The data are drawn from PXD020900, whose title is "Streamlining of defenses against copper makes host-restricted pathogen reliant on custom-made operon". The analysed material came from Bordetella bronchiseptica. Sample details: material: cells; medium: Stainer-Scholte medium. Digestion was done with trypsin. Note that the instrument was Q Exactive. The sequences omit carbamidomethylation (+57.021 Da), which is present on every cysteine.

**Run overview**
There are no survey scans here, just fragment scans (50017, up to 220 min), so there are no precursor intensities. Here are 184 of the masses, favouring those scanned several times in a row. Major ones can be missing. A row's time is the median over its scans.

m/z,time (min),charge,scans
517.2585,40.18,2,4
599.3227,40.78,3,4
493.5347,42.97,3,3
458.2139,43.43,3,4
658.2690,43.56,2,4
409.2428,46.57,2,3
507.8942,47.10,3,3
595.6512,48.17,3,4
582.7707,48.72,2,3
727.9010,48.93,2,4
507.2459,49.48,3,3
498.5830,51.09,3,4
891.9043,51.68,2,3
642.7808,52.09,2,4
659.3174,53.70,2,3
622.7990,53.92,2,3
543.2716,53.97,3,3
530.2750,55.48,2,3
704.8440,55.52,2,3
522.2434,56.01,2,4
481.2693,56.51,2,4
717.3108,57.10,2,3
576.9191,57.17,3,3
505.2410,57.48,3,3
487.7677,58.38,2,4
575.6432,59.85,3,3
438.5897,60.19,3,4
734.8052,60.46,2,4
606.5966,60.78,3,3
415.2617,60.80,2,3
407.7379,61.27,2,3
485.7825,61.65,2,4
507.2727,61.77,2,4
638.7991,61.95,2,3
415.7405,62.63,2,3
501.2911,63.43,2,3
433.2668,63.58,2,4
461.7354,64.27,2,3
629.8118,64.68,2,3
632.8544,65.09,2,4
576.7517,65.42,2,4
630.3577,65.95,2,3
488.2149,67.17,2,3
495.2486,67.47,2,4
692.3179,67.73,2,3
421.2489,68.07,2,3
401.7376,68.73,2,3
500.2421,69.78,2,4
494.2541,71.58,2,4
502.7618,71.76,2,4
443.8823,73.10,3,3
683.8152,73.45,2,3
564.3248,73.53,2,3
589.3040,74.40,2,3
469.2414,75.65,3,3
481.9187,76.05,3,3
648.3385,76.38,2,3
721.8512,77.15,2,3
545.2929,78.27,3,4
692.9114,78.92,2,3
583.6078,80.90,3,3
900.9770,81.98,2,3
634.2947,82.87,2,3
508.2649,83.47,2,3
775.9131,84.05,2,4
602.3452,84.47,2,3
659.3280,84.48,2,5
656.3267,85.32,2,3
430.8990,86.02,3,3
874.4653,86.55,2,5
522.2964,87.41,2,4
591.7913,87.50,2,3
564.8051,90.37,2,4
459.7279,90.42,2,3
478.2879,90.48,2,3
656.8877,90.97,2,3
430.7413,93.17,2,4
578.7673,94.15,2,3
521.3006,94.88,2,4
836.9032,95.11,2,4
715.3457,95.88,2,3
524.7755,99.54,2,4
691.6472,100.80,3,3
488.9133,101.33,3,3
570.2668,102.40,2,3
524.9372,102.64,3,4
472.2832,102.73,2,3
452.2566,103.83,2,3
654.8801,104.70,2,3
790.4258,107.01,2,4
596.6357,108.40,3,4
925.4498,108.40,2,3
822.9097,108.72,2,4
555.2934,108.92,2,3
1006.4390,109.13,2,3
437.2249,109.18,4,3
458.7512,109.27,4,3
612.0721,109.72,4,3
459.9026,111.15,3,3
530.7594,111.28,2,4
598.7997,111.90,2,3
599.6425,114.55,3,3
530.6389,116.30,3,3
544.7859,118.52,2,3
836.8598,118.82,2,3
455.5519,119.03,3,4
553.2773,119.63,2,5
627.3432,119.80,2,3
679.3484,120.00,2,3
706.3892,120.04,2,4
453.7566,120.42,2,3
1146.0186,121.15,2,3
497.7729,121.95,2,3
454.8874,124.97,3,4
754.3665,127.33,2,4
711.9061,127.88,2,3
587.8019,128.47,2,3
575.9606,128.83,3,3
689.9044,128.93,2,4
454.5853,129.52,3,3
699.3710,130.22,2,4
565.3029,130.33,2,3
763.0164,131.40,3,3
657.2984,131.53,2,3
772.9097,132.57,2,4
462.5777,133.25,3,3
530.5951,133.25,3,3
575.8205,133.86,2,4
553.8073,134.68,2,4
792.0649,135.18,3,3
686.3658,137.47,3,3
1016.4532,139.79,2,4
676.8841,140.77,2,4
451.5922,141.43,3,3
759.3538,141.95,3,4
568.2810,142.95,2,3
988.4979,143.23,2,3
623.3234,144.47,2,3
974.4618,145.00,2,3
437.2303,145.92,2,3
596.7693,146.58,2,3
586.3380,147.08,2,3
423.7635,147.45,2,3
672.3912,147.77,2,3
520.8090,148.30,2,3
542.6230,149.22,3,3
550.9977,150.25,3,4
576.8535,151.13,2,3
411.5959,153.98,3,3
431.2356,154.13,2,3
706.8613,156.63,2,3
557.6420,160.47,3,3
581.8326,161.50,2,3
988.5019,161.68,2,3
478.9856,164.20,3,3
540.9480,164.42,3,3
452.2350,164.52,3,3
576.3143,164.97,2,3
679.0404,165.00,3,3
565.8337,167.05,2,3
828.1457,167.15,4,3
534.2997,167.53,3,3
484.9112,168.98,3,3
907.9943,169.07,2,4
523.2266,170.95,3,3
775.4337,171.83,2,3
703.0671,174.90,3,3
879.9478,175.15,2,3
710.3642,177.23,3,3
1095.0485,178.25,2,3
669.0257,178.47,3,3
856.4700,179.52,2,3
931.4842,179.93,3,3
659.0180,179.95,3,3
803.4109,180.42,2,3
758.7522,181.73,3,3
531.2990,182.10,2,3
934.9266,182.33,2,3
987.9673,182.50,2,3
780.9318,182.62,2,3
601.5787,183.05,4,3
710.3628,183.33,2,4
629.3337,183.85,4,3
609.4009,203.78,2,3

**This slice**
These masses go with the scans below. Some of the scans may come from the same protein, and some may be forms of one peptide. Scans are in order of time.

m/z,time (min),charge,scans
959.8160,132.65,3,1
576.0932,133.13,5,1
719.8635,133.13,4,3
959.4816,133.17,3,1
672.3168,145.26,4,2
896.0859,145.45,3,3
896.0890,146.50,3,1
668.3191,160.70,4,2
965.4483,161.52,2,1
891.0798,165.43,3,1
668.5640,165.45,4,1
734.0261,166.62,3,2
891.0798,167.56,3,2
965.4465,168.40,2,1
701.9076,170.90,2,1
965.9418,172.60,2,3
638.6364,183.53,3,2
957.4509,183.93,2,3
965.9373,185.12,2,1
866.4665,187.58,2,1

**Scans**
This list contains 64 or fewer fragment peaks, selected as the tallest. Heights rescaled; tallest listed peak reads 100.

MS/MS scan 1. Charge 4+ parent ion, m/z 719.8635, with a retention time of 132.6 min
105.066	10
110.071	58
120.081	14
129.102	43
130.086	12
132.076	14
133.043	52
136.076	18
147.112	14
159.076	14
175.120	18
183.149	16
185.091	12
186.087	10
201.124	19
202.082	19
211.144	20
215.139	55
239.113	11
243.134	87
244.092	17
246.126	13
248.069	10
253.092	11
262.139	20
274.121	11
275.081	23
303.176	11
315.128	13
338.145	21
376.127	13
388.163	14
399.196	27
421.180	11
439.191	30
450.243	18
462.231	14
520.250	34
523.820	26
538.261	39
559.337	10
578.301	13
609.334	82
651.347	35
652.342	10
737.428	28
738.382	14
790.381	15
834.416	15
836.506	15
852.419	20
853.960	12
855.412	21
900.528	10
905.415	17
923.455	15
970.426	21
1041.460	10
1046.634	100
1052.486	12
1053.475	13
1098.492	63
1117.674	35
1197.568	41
Fragment matches:
  1046.634 y9
  609.334 y5
  110.071 immonium H
  133.043 immonium C(cam)
  129.102 y1-18
  538.261 b5
  651.347 b6
  1117.674 y10
  520.250 b5-18
  439.191 b4
  737.428 y6
  399.196 y3
  523.820 y9^2
  275.081 internal NC
  338.145 b3
  852.419 b8
  262.139 y2
  211.144 internal PL
  201.124 internal TV
  202.082 internal SN
  183.149 internal PL-28
  834.416 b8-18
  836.506 y7
  923.455 b9
  388.163 internal NCL
  462.231 b9^2
  738.382 b7
  147.112 y1
  159.076 internal AS
  246.126 internal CL-28
  376.127 internal TNC
  853.960 y15^2
  130.086 y1-17
  239.113 internal HT
  274.121 internal CL
  421.180 b4-18
  253.092 internal HD
  559.337 y10^2
  248.069 internal SC
  186.087 internal NA
Leading candidate: AEHTVISNASCTTNCLAPLVKPLHDK (high)
Source protein: Glyceraldehyde-3-phosphate dehydrogenase (gap, A0ABR4R983)
Probable co-eluting peptide: IEVGADNYQFGAR, charge 2, m/z 720.35; its peaks: y1 175.120, b2 243.134, y3 303.176, y4 450.243, y5 578.301, y7 855.412, y10 1098.492, y11 1197.568

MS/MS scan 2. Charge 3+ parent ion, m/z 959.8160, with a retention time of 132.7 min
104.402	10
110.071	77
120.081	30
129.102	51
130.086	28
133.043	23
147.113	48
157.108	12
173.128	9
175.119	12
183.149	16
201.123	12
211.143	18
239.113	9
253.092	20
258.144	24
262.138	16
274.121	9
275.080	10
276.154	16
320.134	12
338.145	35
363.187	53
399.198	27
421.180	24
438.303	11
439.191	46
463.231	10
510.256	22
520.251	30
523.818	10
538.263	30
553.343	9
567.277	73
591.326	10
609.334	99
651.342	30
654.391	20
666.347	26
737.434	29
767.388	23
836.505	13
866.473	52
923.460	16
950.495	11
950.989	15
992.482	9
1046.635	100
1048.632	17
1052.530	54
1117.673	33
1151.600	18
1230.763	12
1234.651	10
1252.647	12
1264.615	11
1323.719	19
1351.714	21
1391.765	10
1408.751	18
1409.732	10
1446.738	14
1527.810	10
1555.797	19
Fragment matches:
  1046.635 y9
  609.334 y5
  110.071 immonium H
  129.102 y1-18
  147.113 y1
  439.191 b4
  338.145 b3
  1117.673 y10
  538.263 b5
  651.342 b6
  520.251 b5-18
  737.434 y6
  130.086 y1-17
  399.198 y3
  421.180 b4-18
  133.043 immonium C(cam)
  253.092 internal HD
  211.143 internal PL
  262.138 y2
  183.149 internal PL-28
  923.460 b9
  836.505 y7
  1230.763 y11
  201.123 internal TV
  320.134 b3-18
  591.326 y5-18
  523.818 y9^2
  275.080 internal NC
  463.231 internal PLHD
  274.121 internal CL
  992.482 b10-18
  173.128 internal TV-28
  239.113 internal HT
Leading candidate: AEHTVISNASCTTNCLAPLVKPLHDK picked at isotope +1 (fairly high); AEHTVISNASCTTN[Deamidated]CLAPLVKPLHDK (very low)
The 1 Da shift has two readings: isotope or deamidation.
Source protein: Glyceraldehyde-3-phosphate dehydrogenase (gap, A0ABR4R983)

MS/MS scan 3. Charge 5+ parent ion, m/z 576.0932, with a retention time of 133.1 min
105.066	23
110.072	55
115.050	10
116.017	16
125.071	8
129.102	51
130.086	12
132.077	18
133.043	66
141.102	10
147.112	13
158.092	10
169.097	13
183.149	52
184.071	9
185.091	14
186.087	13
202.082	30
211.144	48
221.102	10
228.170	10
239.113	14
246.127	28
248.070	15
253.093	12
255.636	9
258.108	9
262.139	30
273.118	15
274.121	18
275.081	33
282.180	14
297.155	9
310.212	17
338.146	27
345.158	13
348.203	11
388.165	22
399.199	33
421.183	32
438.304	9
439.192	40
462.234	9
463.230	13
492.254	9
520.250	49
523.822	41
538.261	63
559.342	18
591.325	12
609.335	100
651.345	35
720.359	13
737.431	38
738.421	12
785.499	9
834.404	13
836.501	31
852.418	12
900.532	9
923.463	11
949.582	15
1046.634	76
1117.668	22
The same neutral mass as scan 1, in a different charge state. Recurring here: scan 1's y3, y5, y6, y7, y9, y9^2, y10 and y10^2.
Fragment matches:
  609.335 y5
  1046.634 y9
  133.043 immonium C(cam)
  538.261 b5
  110.072 immonium H
  183.149 internal PL-28
  129.102 y1-18
  520.250 b5-18
  211.144 internal PL
  523.822 y9^2
  439.192 b4
  737.431 y6
  651.345 b6
  399.199 y3
  275.081 internal NC
  421.183 b4-18
  836.501 y7
  202.082 internal SN
  262.139 y2
  246.127 internal CL-28
  338.146 b3
  1117.668 y10
  388.165 internal NCL
  559.342 y10^2
  274.121 internal CL
  310.212 internal PLV
  273.118 internal SNA
  248.070 internal SC
  949.582 y8
  239.113 internal HT
  282.180 internal LAP
  834.404 b8-18
  463.230 internal PLHD
  186.087 internal NA
  345.158 internal CLA
  147.112 y1
  169.097 internal AP
  253.093 internal HD
  852.418 b8
  591.325 y5-18
  130.086 y1-17
  923.463 b9
  348.203 internal PLH
  158.092 internal NA-28
  141.102 internal AP-28
  228.170 internal VK
  221.102 internal HT-18
  462.234 b9^2
  184.071 internal SN-18
  438.304 internal PLVK
Leading candidate: AEHTVISNASCTTNCLAPLVKPLHDK (high)
Source protein: Glyceraldehyde-3-phosphate dehydrogenase (gap, A0ABR4R983)

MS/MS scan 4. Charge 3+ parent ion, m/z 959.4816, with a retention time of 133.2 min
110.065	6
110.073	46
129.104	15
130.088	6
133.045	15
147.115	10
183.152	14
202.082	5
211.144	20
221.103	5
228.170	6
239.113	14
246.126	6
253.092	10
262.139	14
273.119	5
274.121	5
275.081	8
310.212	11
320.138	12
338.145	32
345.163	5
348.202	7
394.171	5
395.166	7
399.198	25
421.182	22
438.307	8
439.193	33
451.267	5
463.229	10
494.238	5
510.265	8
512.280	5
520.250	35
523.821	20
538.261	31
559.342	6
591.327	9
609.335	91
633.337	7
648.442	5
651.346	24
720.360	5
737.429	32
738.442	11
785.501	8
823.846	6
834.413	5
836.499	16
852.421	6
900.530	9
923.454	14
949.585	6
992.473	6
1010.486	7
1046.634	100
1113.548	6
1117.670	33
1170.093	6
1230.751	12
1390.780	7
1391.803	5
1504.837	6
The same neutral mass as scan 1, in a different charge state. Recurring here: that scan's y3, y5, y6, y7, y9, y9^2, y10 and y10^2.
Fragment matches:
  1046.634 y9
  609.335 y5
  110.073 immonium H
  520.250 b5-18
  1117.670 y10
  439.193 b4
  338.145 b3
  737.429 y6
  538.261 b5
  399.198 y3
  651.346 b6
  421.182 b4-18
  523.821 y9^2
  211.144 internal PL
  836.499 y7
  923.454 b9
  239.113 internal HT
  262.139 y2
  320.138 b3-18
  1230.751 y11
  310.212 internal PLV
  463.229 internal PLHD
  253.092 internal HD
  147.115 y1
  591.327 y5-18
  438.307 internal PLVK
  275.081 internal NC
  510.265 a5
  348.202 internal PLH
  1010.486 b10
  633.337 b6-18
  1390.780 y12
  228.170 internal VK
  1170.093 y21^2
  559.342 y10^2
  246.126 internal CL-28
  852.421 b8
  949.585 y8
  823.846 b15^2
  992.473 b10-18
  1504.837 y13
  130.088 y1-17
  1113.548 y20^2
  274.121 internal CL
  512.280 y4
  221.103 internal HT-18
  648.442 internal PLVKPL
  834.413 b8-18
  720.360 b7-18
  202.082 internal SN
  451.267 internal HTVI
  273.119 internal SNA
Leading candidate: AEHTVISNASCTTNCLAPLVKPLHDK (high)
Source protein: Glyceraldehyde-3-phosphate dehydrogenase (gap, A0ABR4R983)

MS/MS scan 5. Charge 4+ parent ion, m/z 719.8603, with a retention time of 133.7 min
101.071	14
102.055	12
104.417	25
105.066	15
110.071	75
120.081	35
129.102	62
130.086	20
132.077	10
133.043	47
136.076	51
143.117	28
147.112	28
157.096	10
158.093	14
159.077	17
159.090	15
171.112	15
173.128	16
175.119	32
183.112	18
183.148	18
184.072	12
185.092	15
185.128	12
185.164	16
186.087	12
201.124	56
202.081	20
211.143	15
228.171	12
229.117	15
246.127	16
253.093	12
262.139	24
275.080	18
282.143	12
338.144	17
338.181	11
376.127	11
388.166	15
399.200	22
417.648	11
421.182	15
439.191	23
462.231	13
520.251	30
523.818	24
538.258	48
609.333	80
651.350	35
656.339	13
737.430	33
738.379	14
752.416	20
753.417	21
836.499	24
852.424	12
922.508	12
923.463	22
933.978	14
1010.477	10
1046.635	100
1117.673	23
The same neutral mass as scan 4, at another charge. Shared peaks include that scan's y2, y3, y5, y6, y7, y9, y9^2 and y10.
Fragment matches:
  1046.635 y9
  609.333 y5
  110.071 immonium H
  129.102 y1-18
  201.124 internal TV
  538.258 b5
  133.043 immonium C(cam)
  651.350 b6
  737.430 y6
  520.251 b5-18
  147.112 y1
  836.499 y7
  262.139 y2
  523.818 y9^2
  1117.673 y10
  439.191 b4
  399.200 y3
  923.463 b9
  202.081 internal SN
  130.086 y1-17
  183.148 internal PL-28
  275.080 internal NC
  183.112 internal TV-18
  159.077 internal AS
  338.144 b3
  173.128 internal TV-28
  421.182 b4-18
  211.143 internal PL
  388.166 internal NCL
  933.978 y16^2
  738.379 b7
  158.093 internal NA-28
  462.231 b9^2
  186.087 internal NA
  185.128 internal LA
  253.093 internal HD
  228.171 internal VK
  102.055 immonium E
  184.072 internal SN-18
  852.424 b8
  376.127 internal TNC
  338.181 internal HTV
  1010.477 b10
Leading candidate: AEHTVISNASCTTNCLAPLVKPLHDK (fairly high)
Source protein: Glyceraldehyde-3-phosphate dehydrogenase (gap, A0ABR4R983)

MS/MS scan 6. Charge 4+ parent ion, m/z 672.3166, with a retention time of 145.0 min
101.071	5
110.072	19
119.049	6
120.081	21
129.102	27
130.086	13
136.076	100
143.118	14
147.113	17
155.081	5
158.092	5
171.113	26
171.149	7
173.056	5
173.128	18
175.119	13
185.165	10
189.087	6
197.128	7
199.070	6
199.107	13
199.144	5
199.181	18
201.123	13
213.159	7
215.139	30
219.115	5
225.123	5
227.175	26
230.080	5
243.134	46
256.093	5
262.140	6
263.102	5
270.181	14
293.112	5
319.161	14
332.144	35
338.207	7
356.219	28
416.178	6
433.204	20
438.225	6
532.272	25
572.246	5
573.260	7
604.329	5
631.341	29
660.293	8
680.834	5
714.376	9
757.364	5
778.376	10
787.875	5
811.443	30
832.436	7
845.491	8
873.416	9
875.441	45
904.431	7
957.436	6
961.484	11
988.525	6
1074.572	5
Fragment matches:
  136.076 immonium Y
  631.341 y6
  129.102 y1-18
  532.272 y5
  120.081 immonium F
  433.204 y4
  110.072 immonium H
  147.113 y1
  319.161 y3
  130.086 y1-17
  778.376 y7
  873.416 b17^2
  714.376 y7-64
  904.431 b8
  416.178 y4-17
  262.140 y2
  572.246 b5
  757.364 b7
  263.102 b2
Leading candidate: FDTAHGKFPGTVTVDGDYM[Oxidation]VVNGDK (high)
Source protein: Glyceraldehyde-3-phosphate dehydrogenase (gap, A0ABR4R983)

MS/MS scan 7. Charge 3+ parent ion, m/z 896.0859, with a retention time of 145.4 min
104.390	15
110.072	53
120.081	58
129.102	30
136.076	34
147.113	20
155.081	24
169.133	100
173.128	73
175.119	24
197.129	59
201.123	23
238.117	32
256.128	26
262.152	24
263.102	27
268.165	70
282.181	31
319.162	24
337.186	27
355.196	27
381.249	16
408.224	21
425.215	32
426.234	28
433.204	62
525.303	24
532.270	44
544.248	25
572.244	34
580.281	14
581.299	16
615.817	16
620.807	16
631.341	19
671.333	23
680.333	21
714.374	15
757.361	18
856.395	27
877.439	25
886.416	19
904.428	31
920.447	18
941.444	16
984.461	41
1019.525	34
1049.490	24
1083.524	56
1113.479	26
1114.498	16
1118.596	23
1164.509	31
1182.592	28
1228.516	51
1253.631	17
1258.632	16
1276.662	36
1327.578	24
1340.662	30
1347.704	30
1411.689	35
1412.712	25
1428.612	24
Same neutral mass as scan 6, in a different charge state and at about the same time. Recurring here: scan 6's b5, b7, b8, y1, y3, y4, y5 and y6.
Fragment matches:
  433.204 y4
  120.081 immonium F
  110.072 immonium H
  1228.516 y11
  532.270 y5
  984.461 b9-17
  136.076 immonium Y
  572.244 b5
  238.117 internal PGT-18
  904.428 b8
  1164.509 y11-64
  129.102 y1-18
  263.102 b2
  355.196 internal PGTV
  1113.479 y10
  256.128 internal PGT
  544.248 a5
  877.439 y8-64
  1327.578 y12
  1049.490 y20-17^2
  319.162 y3
  1428.612 y13
  671.333 b13-18^2
  680.333 b13^2
  147.113 y1
  886.416 b8-18
  631.341 y6
  757.361 b7
  1258.632 b12
  620.807 b12-18^2
  941.444 y8
  714.374 y7-64
  580.281 b11^2
Leading candidate: FDTAHGKFPGTVTVDGDYM[Oxidation]VVNGDK (high)
Source protein: Glyceraldehyde-3-phosphate dehydrogenase (gap, A0ABR4R983)

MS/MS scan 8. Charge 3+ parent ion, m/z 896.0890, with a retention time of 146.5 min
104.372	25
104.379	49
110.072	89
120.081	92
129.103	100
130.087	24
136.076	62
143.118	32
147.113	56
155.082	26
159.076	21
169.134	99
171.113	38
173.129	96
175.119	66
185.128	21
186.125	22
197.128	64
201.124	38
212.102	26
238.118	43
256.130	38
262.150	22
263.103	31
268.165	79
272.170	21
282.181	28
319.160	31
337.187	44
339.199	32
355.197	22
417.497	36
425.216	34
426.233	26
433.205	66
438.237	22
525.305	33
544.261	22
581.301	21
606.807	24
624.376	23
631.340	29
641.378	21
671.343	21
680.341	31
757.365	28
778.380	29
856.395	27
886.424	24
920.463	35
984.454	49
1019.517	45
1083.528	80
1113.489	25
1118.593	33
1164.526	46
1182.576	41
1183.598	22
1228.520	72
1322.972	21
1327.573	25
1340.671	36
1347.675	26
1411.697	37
The same neutral mass as scan 6, in a different charge state. Shared peaks include that scan's b2, b7, y1, y3, y4, y6 and y7.
Fragment matches:
  129.103 y1-18
  120.081 immonium F
  110.072 immonium H
  1228.520 y11
  433.205 y4
  136.076 immonium Y
  147.113 y1
  984.454 b9-17
  238.118 internal PGT-18
  256.130 internal PGT
  263.103 b2
  319.160 y3
  680.341 b13^2
  631.340 y6
  778.380 y7
  757.365 b7
  1327.573 y12
  1113.489 y10
  130.087 y1-17
  886.424 b8-18
  355.197 internal PGTV
  671.343 b13-18^2
Leading candidate: FDTAHGKFPGTVTVDGDYM[Oxidation]VVNGDK (fairly high)
Source protein: Glyceraldehyde-3-phosphate dehydrogenase (gap, A0ABR4R983)

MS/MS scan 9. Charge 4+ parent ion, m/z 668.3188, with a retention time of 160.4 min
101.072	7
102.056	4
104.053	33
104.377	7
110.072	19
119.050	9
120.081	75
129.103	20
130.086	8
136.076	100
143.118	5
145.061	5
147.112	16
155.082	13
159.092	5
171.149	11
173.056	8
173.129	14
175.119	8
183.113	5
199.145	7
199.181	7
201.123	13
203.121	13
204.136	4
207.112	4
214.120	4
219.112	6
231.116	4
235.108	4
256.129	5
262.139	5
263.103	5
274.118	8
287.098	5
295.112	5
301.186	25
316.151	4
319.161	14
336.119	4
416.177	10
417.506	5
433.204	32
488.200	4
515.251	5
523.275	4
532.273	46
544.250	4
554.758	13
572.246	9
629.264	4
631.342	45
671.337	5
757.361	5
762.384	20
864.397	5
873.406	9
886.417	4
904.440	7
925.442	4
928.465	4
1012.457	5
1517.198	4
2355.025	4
Against scan 7, this peptide measures about 15.99 Da lighter. Recurring here: that scan's b5, b7, b8, y1, y3, y4, y5 and y6. Moved by the same mass: scan 7's y8 to 925.442.
Fragment matches:
  136.076 immonium Y
  120.081 immonium F
  532.273 y5
  631.342 y6
  104.053 immonium M
  433.204 y4
  129.103 y1-18
  762.384 y7
  110.072 immonium H
  147.112 y1
  173.129 internal TV-28
  319.161 y3
  155.082 internal PG
  203.121 internal MV-28
  201.123 internal TV
  171.149 internal VV-28
  416.177 y4-17
  873.406 b17^2
  572.246 b5
  173.056 internal DG
  130.086 y1-17
  904.440 b8
  199.145 internal VV
  757.361 b7
  287.098 internal NGD
  145.061 internal DG-28
  295.112 internal YM
  263.103 b2
  262.139 y2
  671.337 b13-18^2
  256.129 internal PGT
  183.113 internal TV-18
  864.397 b17-18^2
  515.251 y5-17
  544.250 a5
  235.108 a2
  629.264 b6
  231.116 internal MV
  925.442 y8
  886.417 b8-18
  316.151 internal TVD
  214.120 internal VN
  336.119 internal GDY
Leading candidate: FDTAHGKFPGTVTVDGDYMVVNGDK (high)
Source protein: Glyceraldehyde-3-phosphate dehydrogenase (gap, A0ABR4R983)

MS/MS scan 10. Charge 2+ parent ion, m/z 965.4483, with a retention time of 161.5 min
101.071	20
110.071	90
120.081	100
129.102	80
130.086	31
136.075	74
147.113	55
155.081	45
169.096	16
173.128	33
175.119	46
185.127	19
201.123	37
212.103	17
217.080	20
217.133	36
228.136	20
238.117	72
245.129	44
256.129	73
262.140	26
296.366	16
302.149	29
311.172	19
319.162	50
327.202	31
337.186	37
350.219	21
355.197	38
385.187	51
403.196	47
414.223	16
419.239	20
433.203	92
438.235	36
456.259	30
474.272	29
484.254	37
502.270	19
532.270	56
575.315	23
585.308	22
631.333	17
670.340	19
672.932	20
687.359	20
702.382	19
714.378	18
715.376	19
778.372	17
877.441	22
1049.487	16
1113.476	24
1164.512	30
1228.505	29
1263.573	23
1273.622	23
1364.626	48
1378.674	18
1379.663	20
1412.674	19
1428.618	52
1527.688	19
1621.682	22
Relative to scan 7, this peptide measures about 756.35 Da lighter. Shared peaks include that scan's y1, y3, y4, y5, y6, y10, y11 and y13. Moved by the same mass: that scan's b12 to 502.270 (b5 here).
Fragment matches:
  120.081 immonium F
  433.203 y4
  129.102 y1-18
  136.075 immonium Y
  256.129 internal PGT
  238.117 internal PGT-18
  532.270 y5
  147.113 y1
  1428.618 y13
  385.187 b4-18
  319.162 y3
  1364.626 y13-64
  403.196 b4
  155.081 internal PG
  245.129 b2
  355.197 internal PGTV
  201.123 internal TV
  484.254 b5-18
  217.133 a2
  173.128 internal TV-28
  130.086 y1-17
  1164.512 y11-64
  474.272 a5
  1228.505 y11
  302.149 b3
  262.140 y2
  1113.476 y10
  1263.573 y12-64
  585.308 b6-18
  877.441 y8-64
  502.270 b5
  702.382 b7
  1527.688 y14
  714.378 y7-64
  778.372 y7
  631.333 y6
  1049.487 y10-64
Leading candidate: FPGTVTVDGDYM[Oxidation]VVNGDK (high)
Source protein: Glyceraldehyde-3-phosphate dehydrogenase (gap, A0ABR4R983)

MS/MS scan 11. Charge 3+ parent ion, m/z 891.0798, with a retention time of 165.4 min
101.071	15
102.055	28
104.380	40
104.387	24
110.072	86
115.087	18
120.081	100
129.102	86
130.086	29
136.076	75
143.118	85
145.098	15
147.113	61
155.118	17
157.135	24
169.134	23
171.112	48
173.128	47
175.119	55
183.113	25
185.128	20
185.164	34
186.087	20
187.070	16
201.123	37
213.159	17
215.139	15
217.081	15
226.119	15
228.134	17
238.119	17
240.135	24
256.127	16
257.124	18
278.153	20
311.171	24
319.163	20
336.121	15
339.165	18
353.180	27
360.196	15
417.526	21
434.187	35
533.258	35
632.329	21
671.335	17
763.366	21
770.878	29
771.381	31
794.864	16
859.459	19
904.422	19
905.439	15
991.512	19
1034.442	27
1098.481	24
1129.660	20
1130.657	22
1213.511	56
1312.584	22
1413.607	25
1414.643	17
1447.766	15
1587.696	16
Compared with scan 9, the neutral mass is about 0.97 Da heavier. The peaks in common include scan 9's b8, y1 and y3. Moved by the same mass: that scan's y4 to 434.187, y5 to 533.258, y6 to 632.329, y7 to 763.366.
Fragment matches:
  120.081 immonium F
  129.102 y1-18
  110.072 immonium H
  136.076 immonium Y
  147.113 y1
  1213.511 y11
  434.187 y4
  533.258 y5
  130.086 y1-17
  1413.607 y13
  1098.481 y10
  1312.584 y12
  763.366 y7
  632.329 y6
  319.163 y3
  904.422 b8
  671.335 b13-18^2
  336.121 internal GDY
Leading candidate: FDTAHGKFPGTVTVDGDYMVVN[Deamidated]GDK (fairly high)
Source protein: Glyceraldehyde-3-phosphate dehydrogenase (gap, A0ABR4R983)

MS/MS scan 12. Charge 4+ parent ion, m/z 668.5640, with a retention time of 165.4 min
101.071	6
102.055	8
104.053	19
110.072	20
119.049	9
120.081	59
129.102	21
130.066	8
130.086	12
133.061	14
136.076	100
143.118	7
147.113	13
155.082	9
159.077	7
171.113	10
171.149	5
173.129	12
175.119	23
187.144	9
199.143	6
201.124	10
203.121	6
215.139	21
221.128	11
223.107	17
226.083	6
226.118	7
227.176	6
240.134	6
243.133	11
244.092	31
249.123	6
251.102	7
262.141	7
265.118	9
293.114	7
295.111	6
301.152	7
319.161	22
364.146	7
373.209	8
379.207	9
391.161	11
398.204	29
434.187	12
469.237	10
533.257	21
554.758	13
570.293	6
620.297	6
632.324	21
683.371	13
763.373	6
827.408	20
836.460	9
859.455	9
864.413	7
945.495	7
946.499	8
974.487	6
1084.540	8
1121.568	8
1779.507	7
Same neutral mass as scan 11, in a different charge state and at about the same time. The peaks in common include scan 11's y1, y3, y4, y5, y6 and y7.
Fragment matches:
  136.076 immonium Y
  120.081 immonium F
  319.161 y3
  632.324 y6
  533.257 y5
  129.102 y1-18
  110.072 immonium H
  104.053 immonium M
  147.113 y1
  434.187 y4
  130.086 y1-17
  262.141 y2
  864.413 b17-18^2
  364.146 b3
  301.152 y3-18
  763.373 y7
Leading candidate: FDTAHGKFPGTVTVDGDYMVVN[Deamidated]GDK (fairly high)
Source protein: Glyceraldehyde-3-phosphate dehydrogenase (gap, A0ABR4R983)

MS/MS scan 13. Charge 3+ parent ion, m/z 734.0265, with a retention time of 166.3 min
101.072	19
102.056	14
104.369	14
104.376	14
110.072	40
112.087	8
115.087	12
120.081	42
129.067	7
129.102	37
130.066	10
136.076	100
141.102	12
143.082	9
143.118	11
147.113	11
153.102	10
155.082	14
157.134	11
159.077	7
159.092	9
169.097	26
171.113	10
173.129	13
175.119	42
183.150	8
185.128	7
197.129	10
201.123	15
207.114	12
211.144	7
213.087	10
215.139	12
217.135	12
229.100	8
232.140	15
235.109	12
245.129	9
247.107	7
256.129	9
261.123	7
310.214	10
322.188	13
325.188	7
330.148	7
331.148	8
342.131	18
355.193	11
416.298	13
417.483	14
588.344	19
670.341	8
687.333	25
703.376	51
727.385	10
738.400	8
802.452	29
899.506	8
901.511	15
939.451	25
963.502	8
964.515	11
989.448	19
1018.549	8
Against scan 10, the neutral mass is about 270.18 Da heavier. The peaks in common include scan 10's b2. Moved by the same mass: scan 10's y4 to 703.376 (y6 here), y5 to 802.452 (y7 here), y6 to 901.511 (y8 here).
Fragment matches:
  136.076 immonium Y
  703.376 y6
  175.119 y1
  120.081 immonium F
  802.452 y7
  989.448 b10
  588.344 y5
  901.511 y8
  416.298 y3
  217.135 a2
  245.129 b2
  256.129 internal PGT
  112.087 immonium R-17
Leading candidate: FPGTVTVDGDYM[Oxidation]VVN[Deamidated]GDKIR (fairly high)
Source protein: Glyceraldehyde-3-phosphate dehydrogenase (gap, A0ABR4R983)

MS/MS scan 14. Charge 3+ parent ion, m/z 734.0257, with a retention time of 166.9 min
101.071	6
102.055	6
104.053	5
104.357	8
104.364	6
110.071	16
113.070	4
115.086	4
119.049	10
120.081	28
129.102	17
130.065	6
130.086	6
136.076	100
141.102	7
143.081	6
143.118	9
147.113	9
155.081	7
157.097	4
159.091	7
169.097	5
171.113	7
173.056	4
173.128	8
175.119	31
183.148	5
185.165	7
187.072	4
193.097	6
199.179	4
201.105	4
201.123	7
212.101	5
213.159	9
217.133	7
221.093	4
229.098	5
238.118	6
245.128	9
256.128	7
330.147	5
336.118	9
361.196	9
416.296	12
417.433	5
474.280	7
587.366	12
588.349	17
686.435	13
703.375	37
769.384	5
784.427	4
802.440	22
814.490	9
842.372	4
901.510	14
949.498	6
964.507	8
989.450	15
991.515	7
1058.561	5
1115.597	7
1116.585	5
Same precursor as scan 13. Recurring here: that scan's b2, b10, y1, y3, y5, y6, y7 and y8.
Fragment matches:
  136.076 immonium Y
  703.375 y6
  175.119 y1
  120.081 immonium F
  802.440 y7
  588.349 y5
  989.450 b10
  901.510 y8
  416.296 y3
  245.128 b2
  336.118 internal GDY
  173.128 internal TV-28
  155.081 internal PG
  217.133 a2
  256.128 internal PGT
  201.123 internal TV
  238.118 internal PGT-18
  104.053 immonium M
  784.427 y7-18
  173.056 internal DG
Leading candidate: FPGTVTVDGDYM[Oxidation]VVN[Deamidated]GDKIR (fairly high)
Source protein: Glyceraldehyde-3-phosphate dehydrogenase (gap, A0ABR4R983)

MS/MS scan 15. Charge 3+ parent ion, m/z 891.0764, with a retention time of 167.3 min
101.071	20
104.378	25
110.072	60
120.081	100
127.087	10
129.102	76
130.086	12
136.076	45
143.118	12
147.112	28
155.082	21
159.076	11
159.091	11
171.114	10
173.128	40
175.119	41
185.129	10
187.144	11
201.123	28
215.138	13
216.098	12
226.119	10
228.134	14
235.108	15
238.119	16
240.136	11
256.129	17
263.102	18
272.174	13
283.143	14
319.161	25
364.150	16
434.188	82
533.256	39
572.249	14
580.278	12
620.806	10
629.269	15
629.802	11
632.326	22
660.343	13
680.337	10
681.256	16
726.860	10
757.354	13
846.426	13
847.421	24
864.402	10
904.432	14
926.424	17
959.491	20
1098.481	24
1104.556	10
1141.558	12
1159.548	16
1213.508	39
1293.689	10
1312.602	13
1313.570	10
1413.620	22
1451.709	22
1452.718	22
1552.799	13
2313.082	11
The same precursor as scan 11, but 2 min later. Shared peaks include that scan's y1, y3, y4, y5, y6, y10, y11 and y13.
Fragment matches:
  120.081 immonium F
  434.188 y4
  129.102 y1-18
  110.072 immonium H
  136.076 immonium Y
  173.128 internal TV-28
  1213.508 y11
  533.256 y5
  201.123 internal TV
  147.112 y1
  319.161 y3
  1098.481 y10
  632.326 y6
  1413.620 y13
  155.082 internal PG
  263.102 b2
  926.424 y8
  256.129 internal PGT
  1159.548 b11
  364.150 b3
  238.119 internal PGT-18
  235.108 a2
  629.269 b6
  904.432 b8
  572.249 b5
  757.354 b7
  130.086 y1-17
  580.278 b11^2
  1141.558 b11-18
  159.076 internal GT
  620.806 b12-18^2
  127.087 internal PG-28
  864.402 b17-18^2
  680.337 b13^2
Leading candidate: FDTAHGKFPGTVTVDGDYMVVN[Deamidated]GDK (fairly high)
Source protein: Glyceraldehyde-3-phosphate dehydrogenase (gap, A0ABR4R983)

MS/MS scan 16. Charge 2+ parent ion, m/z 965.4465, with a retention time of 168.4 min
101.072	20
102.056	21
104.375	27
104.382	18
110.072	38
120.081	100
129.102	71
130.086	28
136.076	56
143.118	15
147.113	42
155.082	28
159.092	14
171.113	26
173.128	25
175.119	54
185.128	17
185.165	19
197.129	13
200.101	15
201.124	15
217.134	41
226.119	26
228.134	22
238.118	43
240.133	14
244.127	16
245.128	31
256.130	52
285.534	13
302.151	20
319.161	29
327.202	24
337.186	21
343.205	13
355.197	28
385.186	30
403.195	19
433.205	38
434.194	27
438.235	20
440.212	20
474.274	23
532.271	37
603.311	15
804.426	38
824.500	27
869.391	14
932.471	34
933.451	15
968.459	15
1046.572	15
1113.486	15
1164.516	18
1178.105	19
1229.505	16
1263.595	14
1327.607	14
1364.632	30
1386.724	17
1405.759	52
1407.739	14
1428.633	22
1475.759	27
The same precursor as scan 10, but 7 min later. Shared peaks include that scan's b3, b4, y1, y3, y4, y5, y10 and y13.
Fragment matches:
  120.081 immonium F
  129.102 y1-18
  136.076 immonium Y
  256.130 internal PGT
  238.118 internal PGT-18
  147.113 y1
  217.134 a2
  433.205 y4
  532.271 y5
  245.128 b2
  385.186 b4-18
  1364.632 y13-64
  319.161 y3
  130.086 y1-17
  355.197 internal PGTV
  1428.633 y13
  302.151 b3
  403.195 b4
  1164.516 y11-64
  244.127 y2-18
  1113.486 y10
  603.311 b6
  933.451 p-64^2
Leading candidate: FPGTVTVDGDYM[Oxidation]VVNGDK (high)
Source protein: Glyceraldehyde-3-phosphate dehydrogenase (gap, A0ABR4R983)

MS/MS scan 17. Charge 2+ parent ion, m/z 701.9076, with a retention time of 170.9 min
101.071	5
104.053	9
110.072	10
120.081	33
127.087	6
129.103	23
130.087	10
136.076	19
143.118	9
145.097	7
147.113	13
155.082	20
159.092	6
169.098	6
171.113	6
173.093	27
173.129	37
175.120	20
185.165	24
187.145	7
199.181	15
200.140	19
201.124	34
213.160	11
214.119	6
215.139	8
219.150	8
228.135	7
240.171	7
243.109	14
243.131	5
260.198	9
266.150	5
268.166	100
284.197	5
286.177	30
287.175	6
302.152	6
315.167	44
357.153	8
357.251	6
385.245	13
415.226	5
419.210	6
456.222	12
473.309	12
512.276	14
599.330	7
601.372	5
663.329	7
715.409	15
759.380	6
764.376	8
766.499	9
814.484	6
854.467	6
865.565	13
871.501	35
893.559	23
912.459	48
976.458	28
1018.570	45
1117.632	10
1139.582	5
Fragment matches:
  268.166 b3-18
  1018.570 y9
  871.501 y8
  120.081 immonium F
  286.177 b3
  173.093 b2
  185.165 internal IV-28
  129.103 y1-18
  155.082 b2-18
  715.409 y6
  243.109 internal NQ
  147.113 y1
  385.245 b4
  456.222 internal VNQN
  473.309 y4
  213.160 internal IV
  1117.632 y10
  130.087 y1-17
  260.198 y2
  215.139 internal TI
  357.153 internal NQN
  187.145 internal TI-28
  145.097 a2
  357.251 a4
  854.467 y8-17
  214.119 internal VN
  814.484 y7
  601.372 y5
  101.071 immonium Q
Leading candidate: ATIVFGVNQNVLK (high)
Source protein: Glyceraldehyde-3-phosphate dehydrogenase (gap, A0ABR4R983)

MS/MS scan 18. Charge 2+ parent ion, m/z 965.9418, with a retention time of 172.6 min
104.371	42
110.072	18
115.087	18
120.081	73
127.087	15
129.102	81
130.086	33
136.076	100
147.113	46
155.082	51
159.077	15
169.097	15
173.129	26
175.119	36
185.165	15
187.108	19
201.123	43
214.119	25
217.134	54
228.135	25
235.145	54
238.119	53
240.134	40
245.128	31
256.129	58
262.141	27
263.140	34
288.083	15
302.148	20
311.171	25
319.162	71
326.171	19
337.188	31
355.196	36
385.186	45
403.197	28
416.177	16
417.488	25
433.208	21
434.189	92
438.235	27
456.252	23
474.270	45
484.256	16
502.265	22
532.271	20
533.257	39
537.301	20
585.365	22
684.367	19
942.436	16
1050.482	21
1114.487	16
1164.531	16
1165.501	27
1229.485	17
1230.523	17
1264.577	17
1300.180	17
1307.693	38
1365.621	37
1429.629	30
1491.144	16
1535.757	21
Relative to scan 10, the neutral mass is about 0.99 Da heavier. The peaks in common include that scan's b2, b3, b4, b5, y1, y2 and y3. Shifted by that mass: scan 10's y4 to 434.189, y5 to 533.257, y10 to 1114.487, y11 to 1229.485, y13 to 1429.629.
Fragment matches:
  136.076 immonium Y
  434.189 y4
  129.102 y1-18
  120.081 immonium F
  319.162 y3
  256.129 internal PGT
  217.134 a2
  238.119 internal PGT-18
  147.113 y1
  385.186 b4-18
  474.270 a5
  533.257 y5
  1365.621 y13-64
  355.196 internal PGTV
  130.086 y1-17
  245.128 b2
  1429.629 y13
  403.197 b4
  1165.501 y11-64
  262.141 y2
  502.265 b5
  302.148 b3
  684.367 b7-18
  1229.485 y11
  1264.577 y12-64
  416.177 y4-18
  484.256 b5-18
  942.436 y8
  1114.487 y10
  288.083 internal DGD
Leading candidate: FPGTVTVDGDYM[Oxidation]VVN[Deamidated]GDK (high)
Source protein: Glyceraldehyde-3-phosphate dehydrogenase (gap, A0ABR4R983)

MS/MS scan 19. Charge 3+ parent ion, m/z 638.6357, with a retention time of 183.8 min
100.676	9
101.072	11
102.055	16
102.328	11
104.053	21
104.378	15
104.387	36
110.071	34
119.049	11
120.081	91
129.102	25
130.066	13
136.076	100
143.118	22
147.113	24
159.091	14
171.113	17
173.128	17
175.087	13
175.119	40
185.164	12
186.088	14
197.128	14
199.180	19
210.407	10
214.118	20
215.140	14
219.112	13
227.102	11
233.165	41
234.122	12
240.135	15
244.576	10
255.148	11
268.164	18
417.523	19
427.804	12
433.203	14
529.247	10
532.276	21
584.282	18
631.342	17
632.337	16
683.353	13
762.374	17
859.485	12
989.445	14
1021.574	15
Against scan 16, this peptide measures about 15.99 Da lighter. The peaks in common include scan 16's y1, y4 and y5.
Fragment matches:
  136.076 immonium Y
  120.081 immonium F
  129.102 y1-18
  147.113 y1
  104.053 immonium M
  532.276 y5
  631.342 y6
  762.374 y7
  989.445 b10
  433.203 y4
Leading candidate: FPGTVTVDGDYMVVNGDK (fairly high)
Source protein: Glyceraldehyde-3-phosphate dehydrogenase (gap, A0ABR4R983)

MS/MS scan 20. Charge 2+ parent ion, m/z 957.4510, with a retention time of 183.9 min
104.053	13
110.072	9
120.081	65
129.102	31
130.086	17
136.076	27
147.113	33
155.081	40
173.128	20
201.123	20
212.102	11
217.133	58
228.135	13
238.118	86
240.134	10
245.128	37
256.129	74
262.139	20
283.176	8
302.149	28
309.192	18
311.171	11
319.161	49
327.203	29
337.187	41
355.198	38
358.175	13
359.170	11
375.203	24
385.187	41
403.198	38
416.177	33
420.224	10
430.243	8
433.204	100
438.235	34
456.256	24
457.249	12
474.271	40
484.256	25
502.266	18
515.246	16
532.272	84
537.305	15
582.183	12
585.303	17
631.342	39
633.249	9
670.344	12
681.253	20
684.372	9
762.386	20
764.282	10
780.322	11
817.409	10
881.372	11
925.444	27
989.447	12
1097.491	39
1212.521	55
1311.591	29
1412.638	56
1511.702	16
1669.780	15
Same neutral mass as scan 19, in a different charge state and at about the same time. Shared peaks include that scan's y1, y4, y5, y6 and y7.
Fragment matches:
  433.204 y4
  238.118 internal PGT-18
  532.272 y5
  256.129 internal PGT
  120.081 immonium F
  217.133 a2
  1412.638 y13
  1212.521 y11
  319.161 y3
  385.187 b4-18
  155.081 internal PG
  474.271 a5
  631.342 y6
  1097.491 y10
  355.198 internal PGTV
  403.198 b4
  245.128 b2
  416.177 y4-17
  147.113 y1
  129.102 y1-18
  1311.591 y12
  302.149 b3
  925.444 y8
  136.076 immonium Y
  484.256 b5-18
  375.203 a4
  262.139 y2
  201.123 internal TV
  762.386 y7
  173.128 internal TV-28
  502.266 b5
  585.303 b6-18
  130.086 y1-17
  1511.702 y14
  515.246 y5-17
  1669.780 y16
  104.053 immonium M
  817.409 b8
  684.372 b7-18
Leading candidate: FPGTVTVDGDYMVVNGDK (high)
Source protein: Glyceraldehyde-3-phosphate dehydrogenase (gap, A0ABR4R983)

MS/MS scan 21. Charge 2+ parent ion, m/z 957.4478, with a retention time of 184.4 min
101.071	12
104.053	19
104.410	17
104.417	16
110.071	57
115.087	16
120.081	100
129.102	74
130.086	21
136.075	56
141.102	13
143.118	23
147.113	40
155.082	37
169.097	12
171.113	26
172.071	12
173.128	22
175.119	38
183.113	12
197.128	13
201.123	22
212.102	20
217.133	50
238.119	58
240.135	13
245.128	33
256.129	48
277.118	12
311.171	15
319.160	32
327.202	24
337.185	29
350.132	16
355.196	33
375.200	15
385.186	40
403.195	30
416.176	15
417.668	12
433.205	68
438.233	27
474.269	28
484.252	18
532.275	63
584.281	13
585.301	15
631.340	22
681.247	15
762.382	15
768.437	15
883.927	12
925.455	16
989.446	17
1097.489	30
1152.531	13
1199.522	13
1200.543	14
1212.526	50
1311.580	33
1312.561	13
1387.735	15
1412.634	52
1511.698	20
The same neutral mass as scan 19, in a different charge state. Shared peaks include that scan's b10, y1, y4, y5, y6 and y7.
Fragment matches:
  120.081 immonium F
  129.102 y1-18
  433.205 y4
  532.275 y5
  238.119 internal PGT-18
  136.075 immonium Y
  1412.634 y13
  217.133 a2
  1212.526 y11
  256.129 internal PGT
  147.113 y1
  385.186 b4-18
  155.082 internal PG
  1311.580 y12
  355.196 internal PGTV
  245.128 b2
  319.160 y3
  403.195 b4
  1097.489 y10
  201.123 internal TV
  173.128 internal TV-28
  631.340 y6
  130.086 y1-17
  1511.698 y14
  104.053 immonium M
  484.252 b5-18
  989.446 b10
  925.455 y8
  585.301 b6-18
  416.176 y4-17
  375.200 a4
  762.382 y7
  1152.531 b11
  183.113 internal TV-18
  883.927 y17^2
  172.071 internal NG
Leading candidate: FPGTVTVDGDYMVVNGDK (high)
Source protein: Glyceraldehyde-3-phosphate dehydrogenase (gap, A0ABR4R983)

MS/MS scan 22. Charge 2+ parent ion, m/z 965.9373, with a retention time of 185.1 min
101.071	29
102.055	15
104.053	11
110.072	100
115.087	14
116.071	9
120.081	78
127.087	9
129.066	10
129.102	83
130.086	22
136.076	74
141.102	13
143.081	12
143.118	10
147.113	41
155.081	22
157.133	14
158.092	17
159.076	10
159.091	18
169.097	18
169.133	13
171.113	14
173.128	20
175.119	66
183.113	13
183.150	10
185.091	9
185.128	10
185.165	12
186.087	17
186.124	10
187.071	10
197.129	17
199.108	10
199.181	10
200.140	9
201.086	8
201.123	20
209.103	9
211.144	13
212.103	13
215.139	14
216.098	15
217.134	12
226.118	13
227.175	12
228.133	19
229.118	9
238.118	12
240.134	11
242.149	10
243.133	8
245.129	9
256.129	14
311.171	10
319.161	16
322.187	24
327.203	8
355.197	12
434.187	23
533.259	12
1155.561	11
Fragment matches:
  129.102 y1-18
  120.081 immonium F
  136.076 immonium Y
  147.113 y1
  434.187 y4
  130.086 y1-17
  319.161 y3
  256.129 internal PGT
  238.118 internal PGT-18
  217.134 a2
  355.197 internal PGTV
  533.259 y5
  104.053 immonium M
  245.129 b2
Leading candidate: FPGTVTVDGDYM[Oxidation]VVN[Deamidated]GDK (very low)
Source protein: Glyceraldehyde-3-phosphate dehydrogenase (gap, A0ABR4R983), if the peptide is right

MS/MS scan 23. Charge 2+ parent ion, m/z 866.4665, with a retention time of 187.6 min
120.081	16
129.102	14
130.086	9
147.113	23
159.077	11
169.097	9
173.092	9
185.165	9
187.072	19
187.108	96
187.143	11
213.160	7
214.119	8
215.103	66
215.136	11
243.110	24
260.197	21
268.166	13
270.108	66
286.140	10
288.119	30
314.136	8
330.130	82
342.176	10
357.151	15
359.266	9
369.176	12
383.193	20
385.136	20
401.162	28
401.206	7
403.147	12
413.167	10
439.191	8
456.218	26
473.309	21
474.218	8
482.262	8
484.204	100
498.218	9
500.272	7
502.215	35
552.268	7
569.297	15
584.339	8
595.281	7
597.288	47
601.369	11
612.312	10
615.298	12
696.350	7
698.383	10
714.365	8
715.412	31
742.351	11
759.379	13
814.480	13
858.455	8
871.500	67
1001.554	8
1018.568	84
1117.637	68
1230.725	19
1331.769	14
Against scan 17, this peptide measures about 329.12 Da heavier. Recurring here: that scan's y2, y4, y5, y6, y7, y8, y9 and y10. Moved by the same mass: that scan's b2 to 502.215 (b5 here), b3 to 615.298 (b6 here), b4 to 714.365 (b7 here).
Fragment matches:
  484.204 b5-18
  187.108 a2
  1018.568 y9
  330.130 b3
  1117.637 y10
  871.500 y8
  215.103 b2
  270.108 internal DAT-18
  597.288 b6-18
  502.215 b5
  715.412 y6
  288.119 internal DAT
  456.218 internal VNQN
  243.110 internal NQ
  147.113 y1
  260.197 y2
  473.309 y4
  187.072 internal DA
  1230.725 y11
  120.081 immonium F
  357.151 internal NQN
  1331.769 y12
  129.102 y1-18
  814.480 y7
  615.298 b6
  601.369 y5
  159.077 internal DA-28
  342.176 internal VNQ
  698.383 y6-17
  286.140 internal VDA
  173.092 internal AT
  130.086 y1-17
  185.165 internal IV-28
  359.266 y3
  584.339 y5-17
  474.218 a5
  214.119 internal VN
  714.365 b7
  213.160 internal IV
  401.206 internal DATI
  696.350 b7-18
Leading candidate: DVDATIVFGVNQNVLK (high)
Source protein: Glyceraldehyde-3-phosphate dehydrogenase (gap, A0ABR4R983)

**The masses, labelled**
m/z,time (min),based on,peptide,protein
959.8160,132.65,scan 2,AEHTVISNASCTTNCLAPLVKPLHDK picked at isotope +1,gap
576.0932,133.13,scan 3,AEHTVISNASCTTNCLAPLVKPLHDK,gap
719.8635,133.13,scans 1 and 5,AEHTVISNASCTTNCLAPLVKPLHDK,gap
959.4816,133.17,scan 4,AEHTVISNASCTTNCLAPLVKPLHDK,gap
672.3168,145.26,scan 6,FDTAHGKFPGTVTVDGDYM[Oxidation]VVNGDK,gap
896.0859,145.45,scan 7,FDTAHGKFPGTVTVDGDYM[Oxidation]VVNGDK,gap
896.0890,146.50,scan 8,FDTAHGKFPGTVTVDGDYM[Oxidation]VVNGDK,gap
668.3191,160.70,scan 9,FDTAHGKFPGTVTVDGDYMVVNGDK,gap
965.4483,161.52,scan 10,FPGTVTVDGDYM[Oxidation]VVNGDK,gap
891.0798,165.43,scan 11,FDTAHGKFPGTVTVDGDYMVVN[Deamidated]GDK,gap
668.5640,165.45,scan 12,FDTAHGKFPGTVTVDGDYMVVN[Deamidated]GDK,gap
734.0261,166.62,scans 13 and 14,FPGTVTVDGDYM[Oxidation]VVN[Deamidated]GDKIR,gap
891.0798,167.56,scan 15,FDTAHGKFPGTVTVDGDYMVVN[Deamidated]GDK,gap
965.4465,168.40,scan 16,FPGTVTVDGDYM[Oxidation]VVNGDK,gap
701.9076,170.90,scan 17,ATIVFGVNQNVLK,gap
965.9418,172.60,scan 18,FPGTVTVDGDYM[Oxidation]VVN[Deamidated]GDK,gap
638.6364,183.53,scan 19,FPGTVTVDGDYMVVNGDK,gap
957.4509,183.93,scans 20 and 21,FPGTVTVDGDYMVVNGDK,gap
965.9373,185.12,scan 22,FPGTVTVDGDYM[Oxidation]VVN[Deamidated]GDK (only a guess),"gap, if the peptide is right"
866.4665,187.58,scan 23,DVDATIVFGVNQNVLK,gap

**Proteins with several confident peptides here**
- Scans 1, 2, 3, 4, 5, 6, 7, 8, 9, 10, 11, 12, 13, 14, 15, 16, 17, 18, 19, 20, 21 and 23: 6 peptides of Glyceraldehyde-3-phosphate dehydrogenase (gap, A0ABR4R983). These scans cover residues 50-76 and 129-170 of its 336 residues. Scan 22 may belong here too.